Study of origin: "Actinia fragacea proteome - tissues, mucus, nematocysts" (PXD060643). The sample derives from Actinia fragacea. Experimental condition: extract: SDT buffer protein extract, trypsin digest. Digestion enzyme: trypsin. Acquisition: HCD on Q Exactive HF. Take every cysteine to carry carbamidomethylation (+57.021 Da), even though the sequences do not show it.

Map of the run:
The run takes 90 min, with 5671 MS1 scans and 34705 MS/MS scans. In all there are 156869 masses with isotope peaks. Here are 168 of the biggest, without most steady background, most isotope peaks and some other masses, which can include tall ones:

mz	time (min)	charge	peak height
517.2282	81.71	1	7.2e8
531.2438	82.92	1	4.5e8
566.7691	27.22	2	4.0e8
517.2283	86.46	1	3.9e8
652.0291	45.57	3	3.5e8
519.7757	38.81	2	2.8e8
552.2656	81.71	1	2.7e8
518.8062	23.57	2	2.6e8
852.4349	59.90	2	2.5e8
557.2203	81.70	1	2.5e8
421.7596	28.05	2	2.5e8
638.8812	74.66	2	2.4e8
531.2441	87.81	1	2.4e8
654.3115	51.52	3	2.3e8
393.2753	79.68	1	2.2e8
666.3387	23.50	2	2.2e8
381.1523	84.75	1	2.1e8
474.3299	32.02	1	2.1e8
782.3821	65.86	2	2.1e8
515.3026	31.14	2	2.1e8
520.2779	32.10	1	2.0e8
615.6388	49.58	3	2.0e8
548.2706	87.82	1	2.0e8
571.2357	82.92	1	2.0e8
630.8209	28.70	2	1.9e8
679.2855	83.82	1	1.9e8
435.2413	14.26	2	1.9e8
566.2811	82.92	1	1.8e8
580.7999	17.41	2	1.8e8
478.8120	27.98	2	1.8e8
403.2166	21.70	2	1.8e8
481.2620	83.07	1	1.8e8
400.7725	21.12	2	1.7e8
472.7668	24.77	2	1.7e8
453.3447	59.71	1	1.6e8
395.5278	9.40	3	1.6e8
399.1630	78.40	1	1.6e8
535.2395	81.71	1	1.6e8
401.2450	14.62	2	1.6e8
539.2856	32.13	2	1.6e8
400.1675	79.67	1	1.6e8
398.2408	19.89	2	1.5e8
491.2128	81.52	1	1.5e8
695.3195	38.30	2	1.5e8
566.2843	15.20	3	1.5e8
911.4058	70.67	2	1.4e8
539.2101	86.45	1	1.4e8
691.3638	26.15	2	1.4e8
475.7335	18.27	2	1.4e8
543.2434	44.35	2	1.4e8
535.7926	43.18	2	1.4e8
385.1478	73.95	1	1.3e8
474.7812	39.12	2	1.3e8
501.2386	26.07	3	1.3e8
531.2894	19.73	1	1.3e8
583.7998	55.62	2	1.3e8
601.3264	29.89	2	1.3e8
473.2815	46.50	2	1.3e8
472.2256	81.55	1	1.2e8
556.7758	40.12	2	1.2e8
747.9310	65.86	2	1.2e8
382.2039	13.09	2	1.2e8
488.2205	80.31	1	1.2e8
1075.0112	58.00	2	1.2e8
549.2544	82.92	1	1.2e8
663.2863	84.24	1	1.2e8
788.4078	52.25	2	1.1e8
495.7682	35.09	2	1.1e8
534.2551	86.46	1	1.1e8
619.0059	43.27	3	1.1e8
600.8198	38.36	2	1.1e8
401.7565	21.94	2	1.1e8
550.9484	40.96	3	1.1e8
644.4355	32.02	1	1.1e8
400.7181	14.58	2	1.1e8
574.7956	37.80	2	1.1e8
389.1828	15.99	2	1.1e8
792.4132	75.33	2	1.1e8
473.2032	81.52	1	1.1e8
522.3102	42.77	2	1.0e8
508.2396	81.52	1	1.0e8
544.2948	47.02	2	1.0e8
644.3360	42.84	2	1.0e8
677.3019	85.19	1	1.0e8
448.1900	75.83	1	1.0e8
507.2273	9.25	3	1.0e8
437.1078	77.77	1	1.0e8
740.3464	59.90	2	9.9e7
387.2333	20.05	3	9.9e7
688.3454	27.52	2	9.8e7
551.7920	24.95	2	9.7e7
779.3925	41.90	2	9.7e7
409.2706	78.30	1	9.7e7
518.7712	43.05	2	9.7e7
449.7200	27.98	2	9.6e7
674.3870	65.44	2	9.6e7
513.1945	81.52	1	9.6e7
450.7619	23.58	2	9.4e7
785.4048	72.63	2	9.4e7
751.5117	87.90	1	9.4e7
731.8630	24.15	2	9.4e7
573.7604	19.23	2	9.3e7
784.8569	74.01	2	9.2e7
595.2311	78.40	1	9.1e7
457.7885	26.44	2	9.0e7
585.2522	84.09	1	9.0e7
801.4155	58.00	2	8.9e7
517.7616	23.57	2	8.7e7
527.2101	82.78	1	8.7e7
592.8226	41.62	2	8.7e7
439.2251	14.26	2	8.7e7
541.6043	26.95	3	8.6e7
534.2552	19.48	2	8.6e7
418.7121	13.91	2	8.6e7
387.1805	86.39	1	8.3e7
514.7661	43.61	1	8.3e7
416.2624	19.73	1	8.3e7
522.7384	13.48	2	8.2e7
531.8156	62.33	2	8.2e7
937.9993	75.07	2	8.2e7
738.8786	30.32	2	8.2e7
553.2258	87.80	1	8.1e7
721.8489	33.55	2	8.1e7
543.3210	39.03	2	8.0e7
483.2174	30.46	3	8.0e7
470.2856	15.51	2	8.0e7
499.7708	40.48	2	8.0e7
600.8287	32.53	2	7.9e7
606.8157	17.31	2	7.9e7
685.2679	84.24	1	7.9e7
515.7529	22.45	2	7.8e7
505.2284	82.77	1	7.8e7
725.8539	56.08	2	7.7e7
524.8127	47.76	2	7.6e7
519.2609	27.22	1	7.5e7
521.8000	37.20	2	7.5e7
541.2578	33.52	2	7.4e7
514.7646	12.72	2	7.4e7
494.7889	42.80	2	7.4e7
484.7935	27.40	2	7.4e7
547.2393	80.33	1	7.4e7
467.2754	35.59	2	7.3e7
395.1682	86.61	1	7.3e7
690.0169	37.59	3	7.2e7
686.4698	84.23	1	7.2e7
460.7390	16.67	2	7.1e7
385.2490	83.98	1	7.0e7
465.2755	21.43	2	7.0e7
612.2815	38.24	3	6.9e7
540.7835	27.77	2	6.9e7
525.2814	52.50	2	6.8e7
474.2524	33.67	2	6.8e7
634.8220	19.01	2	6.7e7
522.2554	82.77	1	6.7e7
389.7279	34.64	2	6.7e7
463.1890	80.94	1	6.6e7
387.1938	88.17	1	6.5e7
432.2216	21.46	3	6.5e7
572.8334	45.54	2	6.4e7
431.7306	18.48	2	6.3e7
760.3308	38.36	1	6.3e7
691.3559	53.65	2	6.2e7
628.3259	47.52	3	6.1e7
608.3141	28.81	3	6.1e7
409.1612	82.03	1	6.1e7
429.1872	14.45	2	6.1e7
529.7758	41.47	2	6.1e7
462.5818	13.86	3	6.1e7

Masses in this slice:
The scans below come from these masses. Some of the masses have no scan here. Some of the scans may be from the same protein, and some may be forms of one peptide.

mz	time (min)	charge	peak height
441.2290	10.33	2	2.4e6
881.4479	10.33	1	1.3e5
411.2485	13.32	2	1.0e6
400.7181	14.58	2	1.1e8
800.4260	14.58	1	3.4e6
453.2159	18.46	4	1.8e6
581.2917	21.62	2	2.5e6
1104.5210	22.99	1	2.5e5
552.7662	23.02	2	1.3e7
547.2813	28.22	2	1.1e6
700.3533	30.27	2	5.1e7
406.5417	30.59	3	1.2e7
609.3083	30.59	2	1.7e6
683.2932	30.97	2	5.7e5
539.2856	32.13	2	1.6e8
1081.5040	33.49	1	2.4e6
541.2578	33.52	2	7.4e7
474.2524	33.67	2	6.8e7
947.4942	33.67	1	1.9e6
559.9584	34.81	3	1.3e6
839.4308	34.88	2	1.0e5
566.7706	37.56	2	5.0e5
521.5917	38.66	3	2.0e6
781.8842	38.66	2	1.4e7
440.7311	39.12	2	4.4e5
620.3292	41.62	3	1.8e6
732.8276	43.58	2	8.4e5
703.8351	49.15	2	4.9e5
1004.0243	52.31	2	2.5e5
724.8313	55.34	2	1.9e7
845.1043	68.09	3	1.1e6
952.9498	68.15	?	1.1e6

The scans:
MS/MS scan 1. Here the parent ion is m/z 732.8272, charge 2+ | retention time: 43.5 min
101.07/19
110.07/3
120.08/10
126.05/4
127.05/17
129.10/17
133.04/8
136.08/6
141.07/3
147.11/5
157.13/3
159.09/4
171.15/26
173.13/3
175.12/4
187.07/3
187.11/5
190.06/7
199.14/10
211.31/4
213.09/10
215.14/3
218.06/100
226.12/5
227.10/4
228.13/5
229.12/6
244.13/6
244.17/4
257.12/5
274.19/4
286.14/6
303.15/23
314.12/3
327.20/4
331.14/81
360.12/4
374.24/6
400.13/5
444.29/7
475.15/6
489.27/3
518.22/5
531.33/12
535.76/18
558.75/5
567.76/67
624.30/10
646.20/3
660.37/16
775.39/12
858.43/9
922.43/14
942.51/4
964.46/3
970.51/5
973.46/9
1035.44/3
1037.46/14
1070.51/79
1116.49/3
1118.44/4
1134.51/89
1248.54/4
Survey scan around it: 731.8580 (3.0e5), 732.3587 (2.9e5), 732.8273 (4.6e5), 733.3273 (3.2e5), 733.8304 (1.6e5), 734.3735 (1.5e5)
Peak annotations:
- a1, 133.04
- a2, 190.06
- internal PD, 213.09
- b2, 218.06
- y2, 274.19
- a3, 303.15
- b3, 331.14
- internal PDM(ox), 360.12
- y4, 444.29
- internal PDM(ox)D, 475.15
- y5, 531.33
- y10-CH4SO 2+, 535.76
- y10-H2O 2+, 558.75
- y10 2+, 567.76
- y11 2+, 624.30
- y6, 660.37
- y7, 775.39
- y8-CH4SO, 858.43
- y8, 922.43
- y9-CH4SO, 973.46
- y9, 1037.46
- y10-CH4SO, 1070.51
- y10-H2O, 1116.49
- y10, 1134.51
Candidate: CGLPDM(ox)DESGLRV
Confidence: almost certain

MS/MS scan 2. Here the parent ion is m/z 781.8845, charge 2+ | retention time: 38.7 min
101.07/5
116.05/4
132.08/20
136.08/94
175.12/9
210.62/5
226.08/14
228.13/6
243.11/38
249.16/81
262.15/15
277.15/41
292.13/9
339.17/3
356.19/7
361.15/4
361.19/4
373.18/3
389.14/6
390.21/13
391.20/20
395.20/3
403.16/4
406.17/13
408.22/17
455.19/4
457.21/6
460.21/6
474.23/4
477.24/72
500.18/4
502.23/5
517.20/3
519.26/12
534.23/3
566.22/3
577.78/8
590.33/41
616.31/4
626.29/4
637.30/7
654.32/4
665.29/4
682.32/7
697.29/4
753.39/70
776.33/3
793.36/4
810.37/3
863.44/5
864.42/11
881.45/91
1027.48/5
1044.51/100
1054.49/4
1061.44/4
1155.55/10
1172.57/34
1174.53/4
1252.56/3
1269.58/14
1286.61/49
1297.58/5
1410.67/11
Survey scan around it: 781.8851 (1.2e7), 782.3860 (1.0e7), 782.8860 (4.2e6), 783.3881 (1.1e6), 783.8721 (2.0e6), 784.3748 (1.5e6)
Peak annotations:
- immonium Q, 101.07
- immonium Y, 136.08
- y1, 175.12
- internal LN, 228.13
- internal NQ, 243.11
- a2, 249.16
- y2, 262.15
- b2, 277.15
- internal QY, 292.13
- internal LNQ, 356.19
- b3-H2O, 373.18
- y3, 390.21
- b3, 391.20
- internal NQY, 406.17
- internal YQY, 455.19
- y4-NH3, 460.21
- y4, 477.24
- b4-NH3, 502.23
- b4, 519.26
- internal NQYQ, 534.23
- y9-H2O 2+, 577.78
- y5, 590.33
- a5, 654.32
- b5-NH3, 665.29
- b5, 682.32
- y6, 753.39
- b6-NH3, 793.36
- b6, 810.37
- y7-H2O, 863.44
- y7-NH3, 864.42
- y7, 881.45
- y8-NH3, 1027.48
- y8, 1044.51
- b9-H2O, 1155.55
- y9, 1172.57
- y10-NH3, 1269.58
- y10, 1286.61
Candidate: YLNQYQYISQSR
Confidence: almost certain

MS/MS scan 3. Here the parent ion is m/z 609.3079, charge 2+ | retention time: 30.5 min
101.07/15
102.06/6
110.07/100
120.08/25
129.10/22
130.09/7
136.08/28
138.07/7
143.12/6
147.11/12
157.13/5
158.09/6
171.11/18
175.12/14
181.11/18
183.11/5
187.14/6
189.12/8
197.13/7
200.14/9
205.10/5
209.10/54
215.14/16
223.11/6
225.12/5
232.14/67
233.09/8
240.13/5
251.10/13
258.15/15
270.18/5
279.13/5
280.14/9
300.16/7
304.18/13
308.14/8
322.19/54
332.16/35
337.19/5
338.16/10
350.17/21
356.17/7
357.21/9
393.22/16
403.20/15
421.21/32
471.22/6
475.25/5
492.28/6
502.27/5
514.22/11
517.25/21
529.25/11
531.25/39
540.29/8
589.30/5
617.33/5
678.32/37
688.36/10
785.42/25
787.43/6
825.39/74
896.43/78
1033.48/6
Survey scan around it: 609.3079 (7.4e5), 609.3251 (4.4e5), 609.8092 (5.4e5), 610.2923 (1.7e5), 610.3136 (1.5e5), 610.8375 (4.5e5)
Peak annotations:
- immonium H, 110.07
- immonium F, 120.08
- a2, 157.13
- y1-NH3, 158.09
- y1, 175.12
- internal AH-CO, 181.11
- internal AH, 209.10
- y2, 232.14
- internal AHA, 280.14
- b3-H2O, 304.18
- b3, 322.19
- internal FPS, 332.16
- internal HAF, 356.17
- b4, 393.22
- y5-NH3, 514.22
- y9 2+, 517.25
- y5, 531.25
- b5, 540.29
- y6, 678.32
- y7, 825.39
- y8, 896.43
- y9, 1033.48
Candidate: LAHAFFPSDGR
Confidence: almost certain

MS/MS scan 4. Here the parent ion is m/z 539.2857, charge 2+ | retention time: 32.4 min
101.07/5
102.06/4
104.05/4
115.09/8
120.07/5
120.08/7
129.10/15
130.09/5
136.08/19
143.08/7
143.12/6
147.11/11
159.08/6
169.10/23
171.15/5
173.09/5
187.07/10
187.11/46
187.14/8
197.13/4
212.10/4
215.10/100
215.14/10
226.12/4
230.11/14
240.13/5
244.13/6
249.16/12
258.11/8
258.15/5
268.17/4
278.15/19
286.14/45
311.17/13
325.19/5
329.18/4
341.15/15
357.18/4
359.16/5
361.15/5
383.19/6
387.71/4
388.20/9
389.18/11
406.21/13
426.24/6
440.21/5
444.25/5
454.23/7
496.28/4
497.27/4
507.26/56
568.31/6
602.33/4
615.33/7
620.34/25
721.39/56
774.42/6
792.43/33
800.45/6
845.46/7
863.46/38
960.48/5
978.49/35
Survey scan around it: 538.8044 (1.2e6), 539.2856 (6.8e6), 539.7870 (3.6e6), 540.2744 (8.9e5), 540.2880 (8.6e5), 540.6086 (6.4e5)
Peak annotations:
- immonium Q, 101.07
- immonium M, 104.05
- internal AA-CO, 115.09
- y1-H2O, 129.10
- y1-NH3, 130.09
- internal AA, 143.08
- y1, 147.11
- internal DA-CO, 159.08
- internal AT, 173.09
- internal DA, 187.07
- a2, 187.11
- internal TI-CO, 187.14
- internal TI-H2O, 197.13
- internal TQ-H2O, 212.10
- b2, 215.10
- internal TI, 215.14
- internal AAT-H2O, 226.12
- internal TQ, 230.11
- internal AAT, 244.13
- internal DAA, 258.11
- a3, 258.15
- y2, 278.15
- b3, 286.14
- a4, 329.18
- b4, 357.18
- internal DAAT, 359.16
- internal TQM, 361.15
- y7-H2O 2+, 387.71
- y7-NH3 2+, 388.20
- y3-NH3, 389.18
- y3, 406.21
- b5-H2O, 440.21
- internal TITQ, 444.25
- y4, 507.26
- y5-H2O, 602.33
- y5, 620.34
- y6, 721.39
- y7-H2O, 774.42
- y7, 792.43
- y8-H2O, 845.46
- y8, 863.46
- y9-H2O, 960.48
- y9, 978.49
Candidate: VDAATITQMK
Confidence: almost certain

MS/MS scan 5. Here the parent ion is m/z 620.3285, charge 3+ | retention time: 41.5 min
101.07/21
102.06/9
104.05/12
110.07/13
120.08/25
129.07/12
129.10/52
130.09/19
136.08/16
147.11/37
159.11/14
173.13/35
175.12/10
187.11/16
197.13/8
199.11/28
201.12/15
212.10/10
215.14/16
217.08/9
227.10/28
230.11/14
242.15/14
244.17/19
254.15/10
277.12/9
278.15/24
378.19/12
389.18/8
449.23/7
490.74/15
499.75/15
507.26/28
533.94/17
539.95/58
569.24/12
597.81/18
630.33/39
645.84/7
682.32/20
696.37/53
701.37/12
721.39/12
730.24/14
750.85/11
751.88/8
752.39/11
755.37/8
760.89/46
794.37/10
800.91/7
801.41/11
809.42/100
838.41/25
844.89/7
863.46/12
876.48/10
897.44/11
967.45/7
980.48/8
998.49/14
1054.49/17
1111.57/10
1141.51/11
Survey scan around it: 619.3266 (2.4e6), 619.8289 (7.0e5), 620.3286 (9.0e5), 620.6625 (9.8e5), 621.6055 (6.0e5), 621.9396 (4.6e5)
Relative to scan 4, this peptide measures about 781.41 Da heavier. The peaks in common include that scan's y1, y2, y4, y6 and y8.
Peak annotations:
- a2, 101.07
- immonium E, 102.06
- immonium M, 104.05
- b2, 129.07
- y1-H2O, 129.10
- y1-NH3, 130.09
- y1, 147.11
- b3, 242.15
- y2, 278.15
- y3-NH3, 389.18
- y4, 507.26
- y15 3+, 539.95
- y12 2+, 645.84
- y13 2+, 696.37
- y6, 721.39
- y14-H2O 2+, 751.88
- y14-H2O 2+ iso1, 752.39
- y14 2+, 760.89
- y15-NH3 2+, 800.91
- y15-NH3 2+ iso1, 801.41
- y15 2+, 809.42
- y8, 863.46
Candidate: AGIPETGRVDAATITQMK
Confidence: almost certain

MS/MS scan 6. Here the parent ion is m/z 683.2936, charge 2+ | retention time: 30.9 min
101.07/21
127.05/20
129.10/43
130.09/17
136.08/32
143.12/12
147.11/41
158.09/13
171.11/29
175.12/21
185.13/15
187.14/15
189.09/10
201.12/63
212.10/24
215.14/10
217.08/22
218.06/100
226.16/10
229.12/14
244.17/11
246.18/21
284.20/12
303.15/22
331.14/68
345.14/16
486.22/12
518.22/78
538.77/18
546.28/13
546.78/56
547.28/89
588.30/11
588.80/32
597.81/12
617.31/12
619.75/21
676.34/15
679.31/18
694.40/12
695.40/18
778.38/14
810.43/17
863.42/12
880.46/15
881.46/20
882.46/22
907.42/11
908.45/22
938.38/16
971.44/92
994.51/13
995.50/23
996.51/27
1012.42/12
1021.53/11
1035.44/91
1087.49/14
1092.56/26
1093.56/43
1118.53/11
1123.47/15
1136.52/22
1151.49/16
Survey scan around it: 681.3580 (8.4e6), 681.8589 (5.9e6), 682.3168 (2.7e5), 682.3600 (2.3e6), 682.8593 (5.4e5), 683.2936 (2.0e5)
Relative to scan 1, the neutral mass is about 99.07 Da lighter. The peaks in common include scan 1's b2 and b3. Shifted by that mass, divided by the ion's charge: that scan's y2 to 175.12 (y1 here), y9 to 938.38 (y8 here), y10 to 1035.44 (y9 here), y10 2+ to 518.22 (y9 2+ here).
Peak annotations:
- y1-NH3, 158.09
- y1, 175.12
- b2, 218.06
- a3, 303.15
- b3, 331.14
- y9-CH4SO 2+, 486.22
- y9 2+, 518.22
- y8, 938.38
- y9-CH4SO, 971.44
- y9, 1035.44
Candidate: CGLPDM(ox)DESGLR
Confidence: highly likely

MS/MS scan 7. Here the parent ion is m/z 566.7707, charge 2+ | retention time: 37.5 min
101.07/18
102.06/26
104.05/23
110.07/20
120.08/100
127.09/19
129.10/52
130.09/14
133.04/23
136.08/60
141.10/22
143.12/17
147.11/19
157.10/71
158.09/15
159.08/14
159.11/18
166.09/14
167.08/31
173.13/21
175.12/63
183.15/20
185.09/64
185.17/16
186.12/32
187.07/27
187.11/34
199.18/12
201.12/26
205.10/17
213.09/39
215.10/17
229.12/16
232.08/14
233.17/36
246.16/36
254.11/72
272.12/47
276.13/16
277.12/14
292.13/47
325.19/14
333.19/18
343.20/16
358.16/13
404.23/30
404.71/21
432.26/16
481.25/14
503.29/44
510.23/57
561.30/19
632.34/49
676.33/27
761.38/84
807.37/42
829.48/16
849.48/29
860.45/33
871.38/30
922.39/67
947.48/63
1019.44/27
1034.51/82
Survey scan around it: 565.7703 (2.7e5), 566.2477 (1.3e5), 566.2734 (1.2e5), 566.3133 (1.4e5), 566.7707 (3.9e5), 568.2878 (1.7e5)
Peak annotations:
- immonium E, 102.06
- immonium M, 104.05
- y1-NH3, 158.09
- y1, 175.12
- a2, 183.15
- y4, 432.26
- y9 2+, 510.23
- y5, 561.30
- y6, 676.33
- y7, 807.37
- y8, 922.39
- y9, 1019.44
Candidate: LPDMDESGLR
Confidence: almost certain

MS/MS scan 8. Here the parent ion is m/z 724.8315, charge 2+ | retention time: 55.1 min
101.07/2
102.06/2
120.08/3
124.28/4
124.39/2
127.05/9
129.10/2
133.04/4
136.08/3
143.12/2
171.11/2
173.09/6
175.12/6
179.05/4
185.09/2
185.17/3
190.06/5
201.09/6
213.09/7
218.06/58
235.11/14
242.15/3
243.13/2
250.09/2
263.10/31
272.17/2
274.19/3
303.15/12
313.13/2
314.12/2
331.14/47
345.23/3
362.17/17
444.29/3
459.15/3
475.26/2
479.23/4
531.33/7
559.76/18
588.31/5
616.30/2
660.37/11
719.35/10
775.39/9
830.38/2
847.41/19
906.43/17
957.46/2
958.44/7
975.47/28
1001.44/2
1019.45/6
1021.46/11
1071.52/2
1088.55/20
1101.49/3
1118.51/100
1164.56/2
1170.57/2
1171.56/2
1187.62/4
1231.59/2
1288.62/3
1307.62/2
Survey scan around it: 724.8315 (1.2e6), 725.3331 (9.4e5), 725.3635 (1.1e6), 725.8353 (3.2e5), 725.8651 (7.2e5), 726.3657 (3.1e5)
Relative to scan 1, this peptide measures about 15.99 Da lighter. The peaks in common include scan 1's b2, b3, y2, y4, y5, y6 and y7. Shifted by that mass, divided by the ion's charge: that scan's y8 to 906.43, y9 to 1021.46, y10 to 1118.51, y10 2+ to 559.76, y11 2+ to 616.30.
Peak annotations:
- immonium E, 102.06
- a1, 133.04
- internal GL-CO, 143.12
- internal GL, 171.11
- internal PD-CO, 185.09
- a2, 190.06
- internal PD, 213.09
- b2, 218.06
- y2, 274.19
- a3, 303.15
- b3-H2O, 313.13
- b3, 331.14
- y4, 444.29
- internal PDMD, 459.15
- y5, 531.33
- y10 2+, 559.76
- y11 2+, 616.30
- y6, 660.37
- y7, 775.39
- y8, 906.43
- y9, 1021.46
- y10-NH3, 1101.49
- y10, 1118.51
- y11, 1231.59
- y12, 1288.62
Candidate: CGLPDMDESGLRV
Confidence: almost certain

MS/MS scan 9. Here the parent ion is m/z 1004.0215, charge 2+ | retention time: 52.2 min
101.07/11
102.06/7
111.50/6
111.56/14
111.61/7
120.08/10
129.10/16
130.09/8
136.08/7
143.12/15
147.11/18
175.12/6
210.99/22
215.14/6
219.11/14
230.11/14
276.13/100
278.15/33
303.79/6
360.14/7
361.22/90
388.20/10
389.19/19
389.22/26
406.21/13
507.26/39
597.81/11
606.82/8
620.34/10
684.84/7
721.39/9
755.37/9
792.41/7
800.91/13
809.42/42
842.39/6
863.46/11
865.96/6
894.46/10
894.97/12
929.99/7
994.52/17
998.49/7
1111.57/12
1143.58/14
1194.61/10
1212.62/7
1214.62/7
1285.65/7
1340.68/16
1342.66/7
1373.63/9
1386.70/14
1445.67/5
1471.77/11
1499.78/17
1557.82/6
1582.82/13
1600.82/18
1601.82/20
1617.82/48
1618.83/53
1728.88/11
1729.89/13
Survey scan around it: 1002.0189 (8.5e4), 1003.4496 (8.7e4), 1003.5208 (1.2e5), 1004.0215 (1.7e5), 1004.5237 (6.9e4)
Peak annotations:
- immonium Q, 101.07
- immonium E, 102.06
- immonium F, 120.08
- y1-H2O, 129.10
- y1-NH3, 130.09
- y1, 147.11
- internal TI, 215.14
- b2, 219.11
- internal TQ, 230.11
- b3, 276.13
- y2, 278.15
- a4, 361.22
- y3-H2O, 388.20
- y3-NH3, 389.19
- b4, 389.22
- y3, 406.21
- y4, 507.26
- y5, 620.34
- b14-H2O 2+, 684.84
- y6, 721.39
- b8-H2O, 755.37
- y7, 792.41
- b16 2+, 800.91
- y15 2+, 809.42
- y8, 863.46
- y16 2+, 865.96
- y17 2+, 894.46
- y17 2+ iso1, 894.97
- y18 2+, 929.99
- precursor-H2O 2+, 994.52
- b11, 1143.58
- b12, 1214.62
- b13, 1285.65
- b14, 1386.70
- b15, 1499.78
- b16-H2O, 1582.82
- b16, 1600.82
- b16 iso1, 1601.82
- y15, 1617.82
- y15 iso1, 1618.83
- b17, 1728.88
- b17 iso1, 1729.89
Candidate: FAGIPETGRVDAATITQMK picked at isotope +1
Confidence: almost certain

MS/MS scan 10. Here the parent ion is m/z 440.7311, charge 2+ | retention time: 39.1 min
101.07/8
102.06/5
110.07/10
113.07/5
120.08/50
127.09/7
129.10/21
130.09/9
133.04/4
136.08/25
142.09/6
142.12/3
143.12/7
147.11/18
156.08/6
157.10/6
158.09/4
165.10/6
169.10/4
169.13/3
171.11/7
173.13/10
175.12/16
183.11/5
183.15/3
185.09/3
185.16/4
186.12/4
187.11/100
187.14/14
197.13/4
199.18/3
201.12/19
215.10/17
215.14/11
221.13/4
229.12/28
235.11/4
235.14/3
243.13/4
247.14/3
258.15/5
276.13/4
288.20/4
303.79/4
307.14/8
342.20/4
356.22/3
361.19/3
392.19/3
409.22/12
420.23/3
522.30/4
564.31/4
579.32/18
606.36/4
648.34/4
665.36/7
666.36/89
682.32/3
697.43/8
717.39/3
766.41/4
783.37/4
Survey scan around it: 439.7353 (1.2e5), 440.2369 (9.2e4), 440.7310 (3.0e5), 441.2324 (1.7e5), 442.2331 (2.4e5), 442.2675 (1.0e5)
Peak annotations:
- immonium F, 120.08
- internal GL-CO, 143.12
- y1-NH3, 158.09
- internal GL, 171.11
- internal LS-CO, 173.13
- y1, 175.12
- internal LS-H2O, 183.11
- a2, 187.11
- internal LS, 201.12
- b2, 215.10
- internal SF, 235.11
- internal SGL, 258.15
- y3-NH3, 392.19
- y3, 409.22
- y4, 522.30
- y5, 579.32
- y6-H2O, 648.34
- y6, 666.36
Candidate: DVSGLSFR
Confidence: almost certain

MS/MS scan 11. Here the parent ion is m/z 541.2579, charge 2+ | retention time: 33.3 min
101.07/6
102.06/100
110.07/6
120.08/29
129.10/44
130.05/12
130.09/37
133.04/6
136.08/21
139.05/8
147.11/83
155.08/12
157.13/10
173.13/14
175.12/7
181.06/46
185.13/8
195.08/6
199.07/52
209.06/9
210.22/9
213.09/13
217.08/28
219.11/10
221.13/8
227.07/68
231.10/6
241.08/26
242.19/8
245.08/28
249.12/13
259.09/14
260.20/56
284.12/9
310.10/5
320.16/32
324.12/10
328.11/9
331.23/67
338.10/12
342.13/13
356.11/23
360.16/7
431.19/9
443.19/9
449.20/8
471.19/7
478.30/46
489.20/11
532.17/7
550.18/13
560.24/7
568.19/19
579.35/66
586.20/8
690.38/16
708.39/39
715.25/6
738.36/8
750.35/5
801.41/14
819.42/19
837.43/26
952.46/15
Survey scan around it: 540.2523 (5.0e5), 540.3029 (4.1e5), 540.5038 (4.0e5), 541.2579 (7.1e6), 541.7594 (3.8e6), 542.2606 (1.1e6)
Peak annotations:
- a1, 102.06
- immonium F, 120.08
- y1-H2O, 129.10
- y1-NH3, 130.09
- y1, 147.11
- internal AL-CO, 157.13
- internal AL, 185.13
- internal ET-H2O, 213.09
- a2, 217.08
- internal FA, 219.11
- internal TF-CO, 221.13
- b2-H2O, 227.07
- internal ET, 231.10
- internal EE-H2O, 241.08
- y2-H2O, 242.19
- b2, 245.08
- internal TF, 249.12
- internal EE, 259.09
- y2, 260.20
- internal TFA, 320.16
- y3, 331.23
- b3-H2O, 356.11
- internal ETFA, 449.20
- y4, 478.30
- y5, 579.35
- b5-H2O, 586.20
- y6-H2O, 690.38
- y6, 708.39
- y7-H2O, 819.42
- y7, 837.43
- y8, 952.46
Candidate: EDEETFALK
Confidence: almost certain

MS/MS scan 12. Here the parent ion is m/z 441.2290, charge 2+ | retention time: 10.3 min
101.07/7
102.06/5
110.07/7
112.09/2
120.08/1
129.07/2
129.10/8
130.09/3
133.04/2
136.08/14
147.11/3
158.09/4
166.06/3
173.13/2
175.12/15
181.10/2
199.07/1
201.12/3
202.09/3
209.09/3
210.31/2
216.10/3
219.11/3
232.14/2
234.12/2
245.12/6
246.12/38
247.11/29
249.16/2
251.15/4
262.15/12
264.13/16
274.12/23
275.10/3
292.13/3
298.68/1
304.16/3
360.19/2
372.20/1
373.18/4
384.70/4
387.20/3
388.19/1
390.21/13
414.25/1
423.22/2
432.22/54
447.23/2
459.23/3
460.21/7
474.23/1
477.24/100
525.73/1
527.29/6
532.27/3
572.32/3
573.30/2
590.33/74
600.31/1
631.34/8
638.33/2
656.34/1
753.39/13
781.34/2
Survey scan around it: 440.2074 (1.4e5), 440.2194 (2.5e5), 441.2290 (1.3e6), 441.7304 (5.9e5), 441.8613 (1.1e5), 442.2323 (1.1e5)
Compared with scan 2, the neutral mass is about 681.31 Da lighter. The peaks in common include that scan's y1, y2, y3, y4, y5 and y6.
Peak annotations:
- a1, 101.07
- immonium R-NH3, 112.09
- immonium Y, 136.08
- y1-NH3, 158.09
- internal IS-CO, 173.13
- y1, 175.12
- internal IS, 201.12
- internal SQ, 216.10
- y2-NH3, 245.12
- y2, 262.15
- a2, 264.13
- b2-H2O, 274.12
- b2-NH3, 275.10
- b2, 292.13
- y3-H2O, 372.20
- y3-NH3, 373.18
- b3-H2O, 387.20
- b3-NH3, 388.19
- y3, 390.21
- precursor-H2O 2+, 432.22
- y4-H2O, 459.23
- y4-NH3, 460.21
- b4-H2O, 474.23
- y4, 477.24
- y5-H2O, 572.32
- y5-NH3, 573.30
- y5, 590.33
- y6, 753.39
Candidate: QYISQSR
Confidence: almost certain

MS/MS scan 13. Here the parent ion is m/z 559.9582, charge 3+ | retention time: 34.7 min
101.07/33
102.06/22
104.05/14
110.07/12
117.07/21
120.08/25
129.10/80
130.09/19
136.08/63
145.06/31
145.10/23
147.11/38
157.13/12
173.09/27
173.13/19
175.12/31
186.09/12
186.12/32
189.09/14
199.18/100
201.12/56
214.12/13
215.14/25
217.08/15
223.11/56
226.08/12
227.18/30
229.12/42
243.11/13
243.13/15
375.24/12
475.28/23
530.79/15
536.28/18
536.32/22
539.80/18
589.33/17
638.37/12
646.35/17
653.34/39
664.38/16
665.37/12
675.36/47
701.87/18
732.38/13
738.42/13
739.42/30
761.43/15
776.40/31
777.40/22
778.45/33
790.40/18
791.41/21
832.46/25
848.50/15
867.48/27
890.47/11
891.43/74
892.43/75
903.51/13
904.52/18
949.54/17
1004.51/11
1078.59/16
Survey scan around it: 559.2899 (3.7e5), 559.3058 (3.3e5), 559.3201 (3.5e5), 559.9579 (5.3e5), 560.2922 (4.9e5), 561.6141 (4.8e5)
Peak annotations:
- immonium Q, 101.07
- immonium E, 102.06
- a2, 117.07
- immonium F, 120.08
- y1-H2O, 129.10
- y1-NH3, 130.09
- b2, 145.06
- y1, 147.11
- y8 2+, 475.28
- y9-H2O 2+, 530.79
- y4, 536.28
- y9 2+, 539.80
- y10 2+, 589.33
- y11 2+, 646.35
- y5, 664.38
- y12-NH3 2+, 701.87
- y7, 848.50
- y8, 949.54
- y9, 1078.59
Candidate: SGNQNVETALKNFQK
Confidence: almost certain

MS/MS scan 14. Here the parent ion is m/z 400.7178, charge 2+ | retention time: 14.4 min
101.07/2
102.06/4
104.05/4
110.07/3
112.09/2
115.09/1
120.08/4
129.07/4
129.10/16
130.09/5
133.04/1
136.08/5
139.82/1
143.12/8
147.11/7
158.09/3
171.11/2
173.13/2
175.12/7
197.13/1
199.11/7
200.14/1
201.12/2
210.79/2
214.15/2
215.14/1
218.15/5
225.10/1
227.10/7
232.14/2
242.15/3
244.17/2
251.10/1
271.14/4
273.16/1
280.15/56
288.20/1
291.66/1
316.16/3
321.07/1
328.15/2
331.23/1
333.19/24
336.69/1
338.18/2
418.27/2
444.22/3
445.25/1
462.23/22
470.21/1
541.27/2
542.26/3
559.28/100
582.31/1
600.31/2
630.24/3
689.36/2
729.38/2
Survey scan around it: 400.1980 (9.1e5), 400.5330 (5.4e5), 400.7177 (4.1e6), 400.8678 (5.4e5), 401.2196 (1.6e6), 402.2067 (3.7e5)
Relative to scan 5, this peptide measures about 1058.54 Da lighter. The peaks in common include that scan's b2 and b3. Moved by the same mass, divided by the ion's charge: scan 5's y15 2+ to 280.15 (y5 2+ here).
Peak annotations:
- a2, 101.07
- immonium E, 102.06
- immonium R-NH3, 112.09
- b2, 129.07
- internal GI-CO, 143.12
- y1-NH3, 158.09
- internal GI, 171.11
- y1, 175.12
- internal PE-CO, 199.11
- a3, 214.15
- internal PE, 227.10
- y2, 232.14
- b3, 242.15
- y5-H2O 2+, 271.14
- y5 2+, 280.15
- y3-NH3, 316.16
- internal PET, 328.15
- y3, 333.19
- y6 2+, 336.69
- y4-H2O, 444.22
- y4, 462.23
- y5-H2O, 541.27
- y5-NH3, 542.26
- y5, 559.28
- y7, 729.38
Candidate: AGIPETGR
Confidence: almost certain

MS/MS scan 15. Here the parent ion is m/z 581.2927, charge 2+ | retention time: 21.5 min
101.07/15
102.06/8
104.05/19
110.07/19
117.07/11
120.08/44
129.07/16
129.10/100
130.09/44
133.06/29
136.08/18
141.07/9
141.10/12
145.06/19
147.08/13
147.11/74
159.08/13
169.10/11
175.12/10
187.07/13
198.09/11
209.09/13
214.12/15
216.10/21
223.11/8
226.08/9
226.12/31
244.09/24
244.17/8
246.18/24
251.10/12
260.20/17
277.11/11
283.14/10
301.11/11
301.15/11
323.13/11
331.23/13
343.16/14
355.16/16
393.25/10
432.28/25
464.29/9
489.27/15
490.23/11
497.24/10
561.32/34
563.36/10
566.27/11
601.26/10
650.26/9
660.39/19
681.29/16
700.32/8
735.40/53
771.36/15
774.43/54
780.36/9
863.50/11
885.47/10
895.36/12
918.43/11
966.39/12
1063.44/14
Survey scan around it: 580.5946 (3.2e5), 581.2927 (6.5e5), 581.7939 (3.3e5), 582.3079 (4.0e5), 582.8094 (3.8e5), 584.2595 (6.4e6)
Peak annotations:
- immonium Q, 101.07
- immonium E, 102.06
- a2, 117.07
- y1-H2O, 129.10
- y1-NH3, 130.09
- b2, 145.06
- y1, 147.11
- y2, 260.20
- internal GN(deam)Q, 301.11
- y3, 331.23
- internal NVE, 343.16
- y4, 432.28
- y5, 561.32
- b6, 601.26
- y6, 660.39
- y7, 774.43
- y8-NH3, 885.47
Candidate: SGN(deam)QNVETALK
Confidence: highly likely
Competing matches: SGNQ(deam)NVETALK (less likely)
The doubt is over which residue is modified.

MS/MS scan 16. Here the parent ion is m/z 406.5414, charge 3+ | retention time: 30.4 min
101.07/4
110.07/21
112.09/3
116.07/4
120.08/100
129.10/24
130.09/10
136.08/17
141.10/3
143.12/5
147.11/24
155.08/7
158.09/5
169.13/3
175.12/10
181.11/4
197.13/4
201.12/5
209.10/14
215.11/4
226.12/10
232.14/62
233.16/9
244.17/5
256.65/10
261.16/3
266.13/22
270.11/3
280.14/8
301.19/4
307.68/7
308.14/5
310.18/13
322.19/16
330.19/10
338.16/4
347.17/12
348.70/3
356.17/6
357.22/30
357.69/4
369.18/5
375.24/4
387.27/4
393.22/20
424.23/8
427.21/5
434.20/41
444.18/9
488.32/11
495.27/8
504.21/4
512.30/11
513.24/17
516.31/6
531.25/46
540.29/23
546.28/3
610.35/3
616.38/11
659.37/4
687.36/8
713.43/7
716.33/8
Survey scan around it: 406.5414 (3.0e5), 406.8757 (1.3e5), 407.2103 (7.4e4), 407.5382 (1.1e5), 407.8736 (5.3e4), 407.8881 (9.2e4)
Same neutral mass as scan 3, in a different charge state and at about the same time. Shared peaks include that scan's b3, b4, b5, y1, y2 and y5.
Peak annotations:
- immonium H, 110.07
- immonium R-NH3, 112.09
- immonium F, 120.08
- y1-NH3, 158.09
- y1, 175.12
- internal AH-CO, 181.11
- internal AH, 209.10
- y2-NH3, 215.11
- y2, 232.14
- y5 2+, 266.13
- internal AHA, 280.14
- b3, 322.19
- y3, 347.17
- internal HAF, 356.17
- b4, 393.22
- internal AHAF, 427.21
- y4, 434.20
- a5, 512.30
- y5-H2O, 513.24
- y5, 531.25
- b5, 540.29
- a6, 659.37
- b6, 687.36
Candidate: LAHAFFPSDGR
Confidence: almost certain

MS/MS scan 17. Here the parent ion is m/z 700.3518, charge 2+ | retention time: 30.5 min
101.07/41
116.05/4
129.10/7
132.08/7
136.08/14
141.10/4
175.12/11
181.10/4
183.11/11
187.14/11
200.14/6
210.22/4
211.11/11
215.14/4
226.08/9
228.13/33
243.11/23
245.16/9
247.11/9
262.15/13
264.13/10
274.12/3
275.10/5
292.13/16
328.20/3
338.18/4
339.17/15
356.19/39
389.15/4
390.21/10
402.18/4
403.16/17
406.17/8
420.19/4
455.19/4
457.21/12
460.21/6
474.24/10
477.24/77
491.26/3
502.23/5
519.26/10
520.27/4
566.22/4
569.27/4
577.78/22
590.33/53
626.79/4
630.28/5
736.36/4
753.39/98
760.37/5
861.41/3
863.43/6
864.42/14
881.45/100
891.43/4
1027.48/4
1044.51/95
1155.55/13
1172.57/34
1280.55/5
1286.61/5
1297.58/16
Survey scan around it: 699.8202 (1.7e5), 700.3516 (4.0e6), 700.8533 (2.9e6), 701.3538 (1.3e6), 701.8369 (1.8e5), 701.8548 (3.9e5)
Compared with scan 2, the neutral mass is about 163.07 Da lighter. Recurring here: scan 2's y3, y4, y5, y6, y7, y8, y9 and y10. Shifted by that mass: scan 2's b3 to 228.13 (b2 here), b4 to 356.19 (b3 here), b5 to 519.26 (b4 here).
Peak annotations:
- immonium Q, 101.07
- immonium Y, 136.08
- y1, 175.12
- a2, 200.14
- b2-NH3, 211.11
- b2, 228.13
- internal NQ, 243.11
- y2, 262.15
- internal QY-CO, 264.13
- internal QY, 292.13
- a3, 328.20
- b3-H2O, 338.18
- b3-NH3, 339.17
- b3, 356.19
- y3, 390.21
- internal NQY, 406.17
- internal QYQ, 420.19
- internal YQY, 455.19
- y4-NH3, 460.21
- y4, 477.24
- a4, 491.26
- b4-NH3, 502.23
- b4, 519.26
- y9-H2O 2+, 577.78
- y5, 590.33
- b5-NH3, 630.28
- y6-NH3, 736.36
- y6, 753.39
- y7-H2O, 863.43
- y7-NH3, 864.42
- y7, 881.45
- y8-NH3, 1027.48
- y8, 1044.51
- y9-NH3, 1155.55
- y9, 1172.57
- y10, 1286.61
Candidate: LNQYQYISQSR
Confidence: almost certain

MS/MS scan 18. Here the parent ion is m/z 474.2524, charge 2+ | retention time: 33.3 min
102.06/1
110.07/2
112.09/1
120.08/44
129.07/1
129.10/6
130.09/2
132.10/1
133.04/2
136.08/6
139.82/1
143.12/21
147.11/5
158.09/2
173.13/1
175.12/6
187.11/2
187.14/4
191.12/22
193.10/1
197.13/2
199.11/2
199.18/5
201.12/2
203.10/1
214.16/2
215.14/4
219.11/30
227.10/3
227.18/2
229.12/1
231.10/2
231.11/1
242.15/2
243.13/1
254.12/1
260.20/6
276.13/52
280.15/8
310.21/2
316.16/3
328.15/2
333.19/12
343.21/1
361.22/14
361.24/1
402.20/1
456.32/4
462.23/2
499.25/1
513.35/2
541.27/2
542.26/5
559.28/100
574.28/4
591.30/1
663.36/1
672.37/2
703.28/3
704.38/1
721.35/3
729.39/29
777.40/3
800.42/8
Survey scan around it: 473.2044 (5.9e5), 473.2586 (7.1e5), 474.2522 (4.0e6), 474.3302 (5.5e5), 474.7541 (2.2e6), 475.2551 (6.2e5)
Relative to scan 14, this peptide measures about 147.07 Da heavier. Recurring here: scan 14's y1, y3, y4, y5, y5 2+ and y7. Shifted by that mass: that scan's b2 to 276.13 (b3 here).
Peak annotations:
- immonium E, 102.06
- immonium R-NH3, 112.09
- immonium F, 120.08
- internal AG, 129.07
- y1-NH3, 158.09
- y1, 175.12
- a2, 191.12
- internal PE-CO, 199.11
- internal ET-CO, 203.10
- b2, 219.11
- internal PE, 227.10
- internal ET, 231.10
- internal AGI, 242.15
- b3, 276.13
- y5 2+, 280.15
- y3-NH3, 316.16
- internal PET, 328.15
- y3, 333.19
- y4, 462.23
- y5-H2O, 541.27
- y5-NH3, 542.26
- y5, 559.28
- y6, 672.37
- y7, 729.39
- y8, 800.42
Candidate: FAGIPETGR
Confidence: almost certain

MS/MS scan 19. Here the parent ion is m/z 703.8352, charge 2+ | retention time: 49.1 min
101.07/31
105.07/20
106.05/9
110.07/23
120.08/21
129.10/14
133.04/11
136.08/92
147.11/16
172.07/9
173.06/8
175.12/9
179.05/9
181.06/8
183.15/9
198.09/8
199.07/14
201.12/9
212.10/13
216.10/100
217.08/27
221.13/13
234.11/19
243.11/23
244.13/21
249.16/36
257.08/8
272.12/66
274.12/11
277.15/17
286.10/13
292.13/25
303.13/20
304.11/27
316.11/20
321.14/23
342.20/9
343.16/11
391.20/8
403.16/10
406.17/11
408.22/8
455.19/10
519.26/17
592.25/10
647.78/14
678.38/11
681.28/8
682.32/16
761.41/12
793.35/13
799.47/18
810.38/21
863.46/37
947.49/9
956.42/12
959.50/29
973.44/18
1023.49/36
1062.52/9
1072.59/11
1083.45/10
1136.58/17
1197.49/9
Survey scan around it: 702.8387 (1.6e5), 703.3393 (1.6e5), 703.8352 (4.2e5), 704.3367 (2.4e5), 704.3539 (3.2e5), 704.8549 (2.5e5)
Compared with scan 2, the neutral mass is about 156.10 Da lighter. The peaks in common include scan 2's b2, b3, b4, b5 and b6. Shifted by that mass: scan 2's y2 to 106.05 (y1 here), y3 to 234.11 (y2 here), y4 to 321.14 (y3 here).
Peak annotations:
- immonium Q, 101.07
- y1, 106.05
- immonium Y, 136.08
- y2-H2O, 216.10
- y2-NH3, 217.08
- y2, 234.11
- a2, 249.16
- b2, 277.15
- y3-H2O, 303.13
- y3-NH3, 304.11
- y3, 321.14
- b3, 391.20
- internal NQY, 406.17
- internal YQY, 455.19
- b4, 519.26
- b5, 682.32
- b6-NH3, 793.35
- b6, 810.38
- b7-NH3, 956.42
- b7, 973.44
Candidate: YLNQYQYISQS
Confidence: almost certain

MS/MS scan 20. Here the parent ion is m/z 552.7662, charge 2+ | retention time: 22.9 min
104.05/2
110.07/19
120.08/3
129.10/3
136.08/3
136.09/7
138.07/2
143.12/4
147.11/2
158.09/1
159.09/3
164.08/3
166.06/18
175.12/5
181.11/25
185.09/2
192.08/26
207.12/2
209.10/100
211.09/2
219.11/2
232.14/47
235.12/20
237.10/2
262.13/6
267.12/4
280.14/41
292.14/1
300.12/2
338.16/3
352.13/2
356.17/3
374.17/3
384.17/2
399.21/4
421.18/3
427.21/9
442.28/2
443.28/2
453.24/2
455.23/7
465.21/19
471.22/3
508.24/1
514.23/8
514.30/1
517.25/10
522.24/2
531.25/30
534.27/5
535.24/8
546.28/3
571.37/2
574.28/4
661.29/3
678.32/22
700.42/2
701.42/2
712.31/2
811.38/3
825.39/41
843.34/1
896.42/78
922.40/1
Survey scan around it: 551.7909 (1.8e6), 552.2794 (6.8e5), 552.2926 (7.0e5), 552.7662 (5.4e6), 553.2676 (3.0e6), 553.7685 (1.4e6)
Compared with scan 3, this peptide measures about 113.08 Da lighter. The peaks in common include that scan's y1, y2, y5, y6, y7, y8 and y9 2+. Moved by the same mass: that scan's b3 to 209.10 (b2 here), b4 to 280.14 (b3 here), b5 to 427.21 (b4 here).
Peak annotations:
- immonium H, 110.07
- immonium F, 120.08
- y1-NH3, 158.09
- y1, 175.12
- a2, 181.11
- internal PS, 185.09
- b2, 209.10
- internal AF, 219.11
- y2, 232.14
- b3-H2O, 262.13
- b3, 280.14
- internal PSD, 300.12
- internal HAF, 356.17
- a4, 399.21
- b4, 427.21
- y9-H2O 2+, 508.24
- y5-NH3, 514.23
- y9 2+, 517.25
- y5, 531.25
- a5, 546.28
- b5, 574.28
- y6-NH3, 661.29
- y6, 678.32
- y7, 825.39
- y8, 896.42
Candidate: AHAFFPSDGR
Confidence: almost certain

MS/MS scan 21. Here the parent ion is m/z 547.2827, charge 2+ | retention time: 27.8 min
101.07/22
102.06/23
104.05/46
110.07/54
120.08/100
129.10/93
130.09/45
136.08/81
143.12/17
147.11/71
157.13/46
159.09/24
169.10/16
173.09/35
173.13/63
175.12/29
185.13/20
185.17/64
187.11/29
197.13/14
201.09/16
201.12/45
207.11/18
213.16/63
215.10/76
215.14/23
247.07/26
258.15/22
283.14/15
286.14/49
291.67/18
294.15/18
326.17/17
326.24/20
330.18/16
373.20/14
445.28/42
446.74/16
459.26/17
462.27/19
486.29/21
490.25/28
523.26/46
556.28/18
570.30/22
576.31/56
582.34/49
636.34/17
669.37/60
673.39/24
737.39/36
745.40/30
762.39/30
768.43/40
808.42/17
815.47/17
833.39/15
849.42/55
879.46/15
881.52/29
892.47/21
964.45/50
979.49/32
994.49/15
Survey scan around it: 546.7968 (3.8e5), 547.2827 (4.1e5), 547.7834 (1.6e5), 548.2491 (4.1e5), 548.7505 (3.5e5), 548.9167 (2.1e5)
Against scan 4, this peptide measures about 15.99 Da heavier. The peaks in common include that scan's b2, b3 and y1. Moved by the same mass: scan 4's y2 to 294.15, y4 to 523.26, y5 to 636.34, y6 to 737.39, y7 to 808.42.
Peak annotations:
- immonium Q, 101.07
- immonium M, 104.05
- y1-H2O, 129.10
- y1-NH3, 130.09
- y1, 147.11
- a2, 187.11
- b2, 215.10
- a3, 258.15
- b3, 286.14
- y2, 294.15
- y4-CH4SO, 459.26
- y4, 523.26
- y5, 636.34
- y6-CH4SO, 673.39
- y6, 737.39
- y7, 808.42
- y8-CH4SO, 815.47
- y8, 879.46
- y9, 994.49
Candidate: VDAATITQM(ox)K
Confidence: almost certain

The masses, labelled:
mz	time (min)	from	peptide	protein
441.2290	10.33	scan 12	QYISQSR	50 kDa hatching enzyme-like (A0A6P8HHB5)
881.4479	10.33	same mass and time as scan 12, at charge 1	QYISQSR	50 kDa hatching enzyme-like (A0A6P8HHB5)
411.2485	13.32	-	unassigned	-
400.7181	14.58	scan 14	AGIPETGR	50 kDa hatching enzyme-like (A0A6P8HHB5)
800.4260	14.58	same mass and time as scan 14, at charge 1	AGIPETGR	50 kDa hatching enzyme-like (A0A6P8HHB5)
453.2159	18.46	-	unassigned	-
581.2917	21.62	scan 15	SGN(deam)QNVETALK (site uncertain)	50 kDa hatching enzyme-like (A0A6P8HHB5)
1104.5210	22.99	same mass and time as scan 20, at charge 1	AHAFFPSDGR	50 kDa hatching enzyme-like (A0A6P8HHB5)
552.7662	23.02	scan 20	AHAFFPSDGR	50 kDa hatching enzyme-like (A0A6P8HHB5)
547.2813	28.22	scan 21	VDAATITQM(ox)K	50 kDa hatching enzyme-like (A0A6P8HHB5)
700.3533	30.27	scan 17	LNQYQYISQSR	50 kDa hatching enzyme-like (A0A6P8HHB5)
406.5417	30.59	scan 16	LAHAFFPSDGR	50 kDa hatching enzyme-like (A0A6P8HHB5)
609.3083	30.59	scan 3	LAHAFFPSDGR	50 kDa hatching enzyme-like (A0A6P8HHB5)
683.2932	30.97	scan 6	CGLPDM(ox)DESGLR	50 kDa hatching enzyme-like (A0A6P8HHB5)
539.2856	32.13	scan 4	VDAATITQMK	50 kDa hatching enzyme-like (A0A6P8HHB5)
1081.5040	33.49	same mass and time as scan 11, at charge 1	EDEETFALK	50 kDa hatching enzyme-like (A0A6P8HHB5)
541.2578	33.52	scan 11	EDEETFALK	50 kDa hatching enzyme-like (A0A6P8HHB5)
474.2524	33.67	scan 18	FAGIPETGR	50 kDa hatching enzyme-like (A0A6P8HHB5)
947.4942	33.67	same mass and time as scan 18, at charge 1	FAGIPETGR	50 kDa hatching enzyme-like (A0A6P8HHB5)
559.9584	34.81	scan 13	SGNQNVETALKNFQK	50 kDa hatching enzyme-like (A0A6P8HHB5)
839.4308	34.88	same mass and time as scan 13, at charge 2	SGNQNVETALKNFQK	50 kDa hatching enzyme-like (A0A6P8HHB5)
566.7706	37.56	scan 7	LPDMDESGLR	50 kDa hatching enzyme-like (A0A6P8HHB5)
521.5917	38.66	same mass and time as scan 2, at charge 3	YLNQYQYISQSR	50 kDa hatching enzyme-like (A0A6P8HHB5)
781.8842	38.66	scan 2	YLNQYQYISQSR	50 kDa hatching enzyme-like (A0A6P8HHB5)
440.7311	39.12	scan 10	DVSGLSFR	50 kDa hatching enzyme-like (A0A6P8HHB5)
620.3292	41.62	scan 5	AGIPETGRVDAATITQMK	50 kDa hatching enzyme-like (A0A6P8HHB5)
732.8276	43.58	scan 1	CGLPDM(ox)DESGLRV	50 kDa hatching enzyme-like (A0A6P8HHB5)
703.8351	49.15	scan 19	YLNQYQYISQS	50 kDa hatching enzyme-like (A0A6P8HHB5)
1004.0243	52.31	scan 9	FAGIPETGRVDAATITQMK picked at isotope +1	50 kDa hatching enzyme-like (A0A6P8HHB5)
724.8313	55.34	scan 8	CGLPDMDESGLRV	50 kDa hatching enzyme-like (A0A6P8HHB5)
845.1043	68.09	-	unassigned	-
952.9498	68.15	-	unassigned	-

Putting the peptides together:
- Scans 1, 2, 3, 4, 5, 6, 7, 8, 9, 10, 11, 12, 13, 14, 15, 16, 17, 18, 19, 20 and 21: 18 peptides of 50 kDa hatching enzyme-like (LOC116289243, A0A6P8HHB5, Actinia tenebrosa). These scans cover residues 19-73, 77-89, 131-138 and 177-187 of its 307 residues.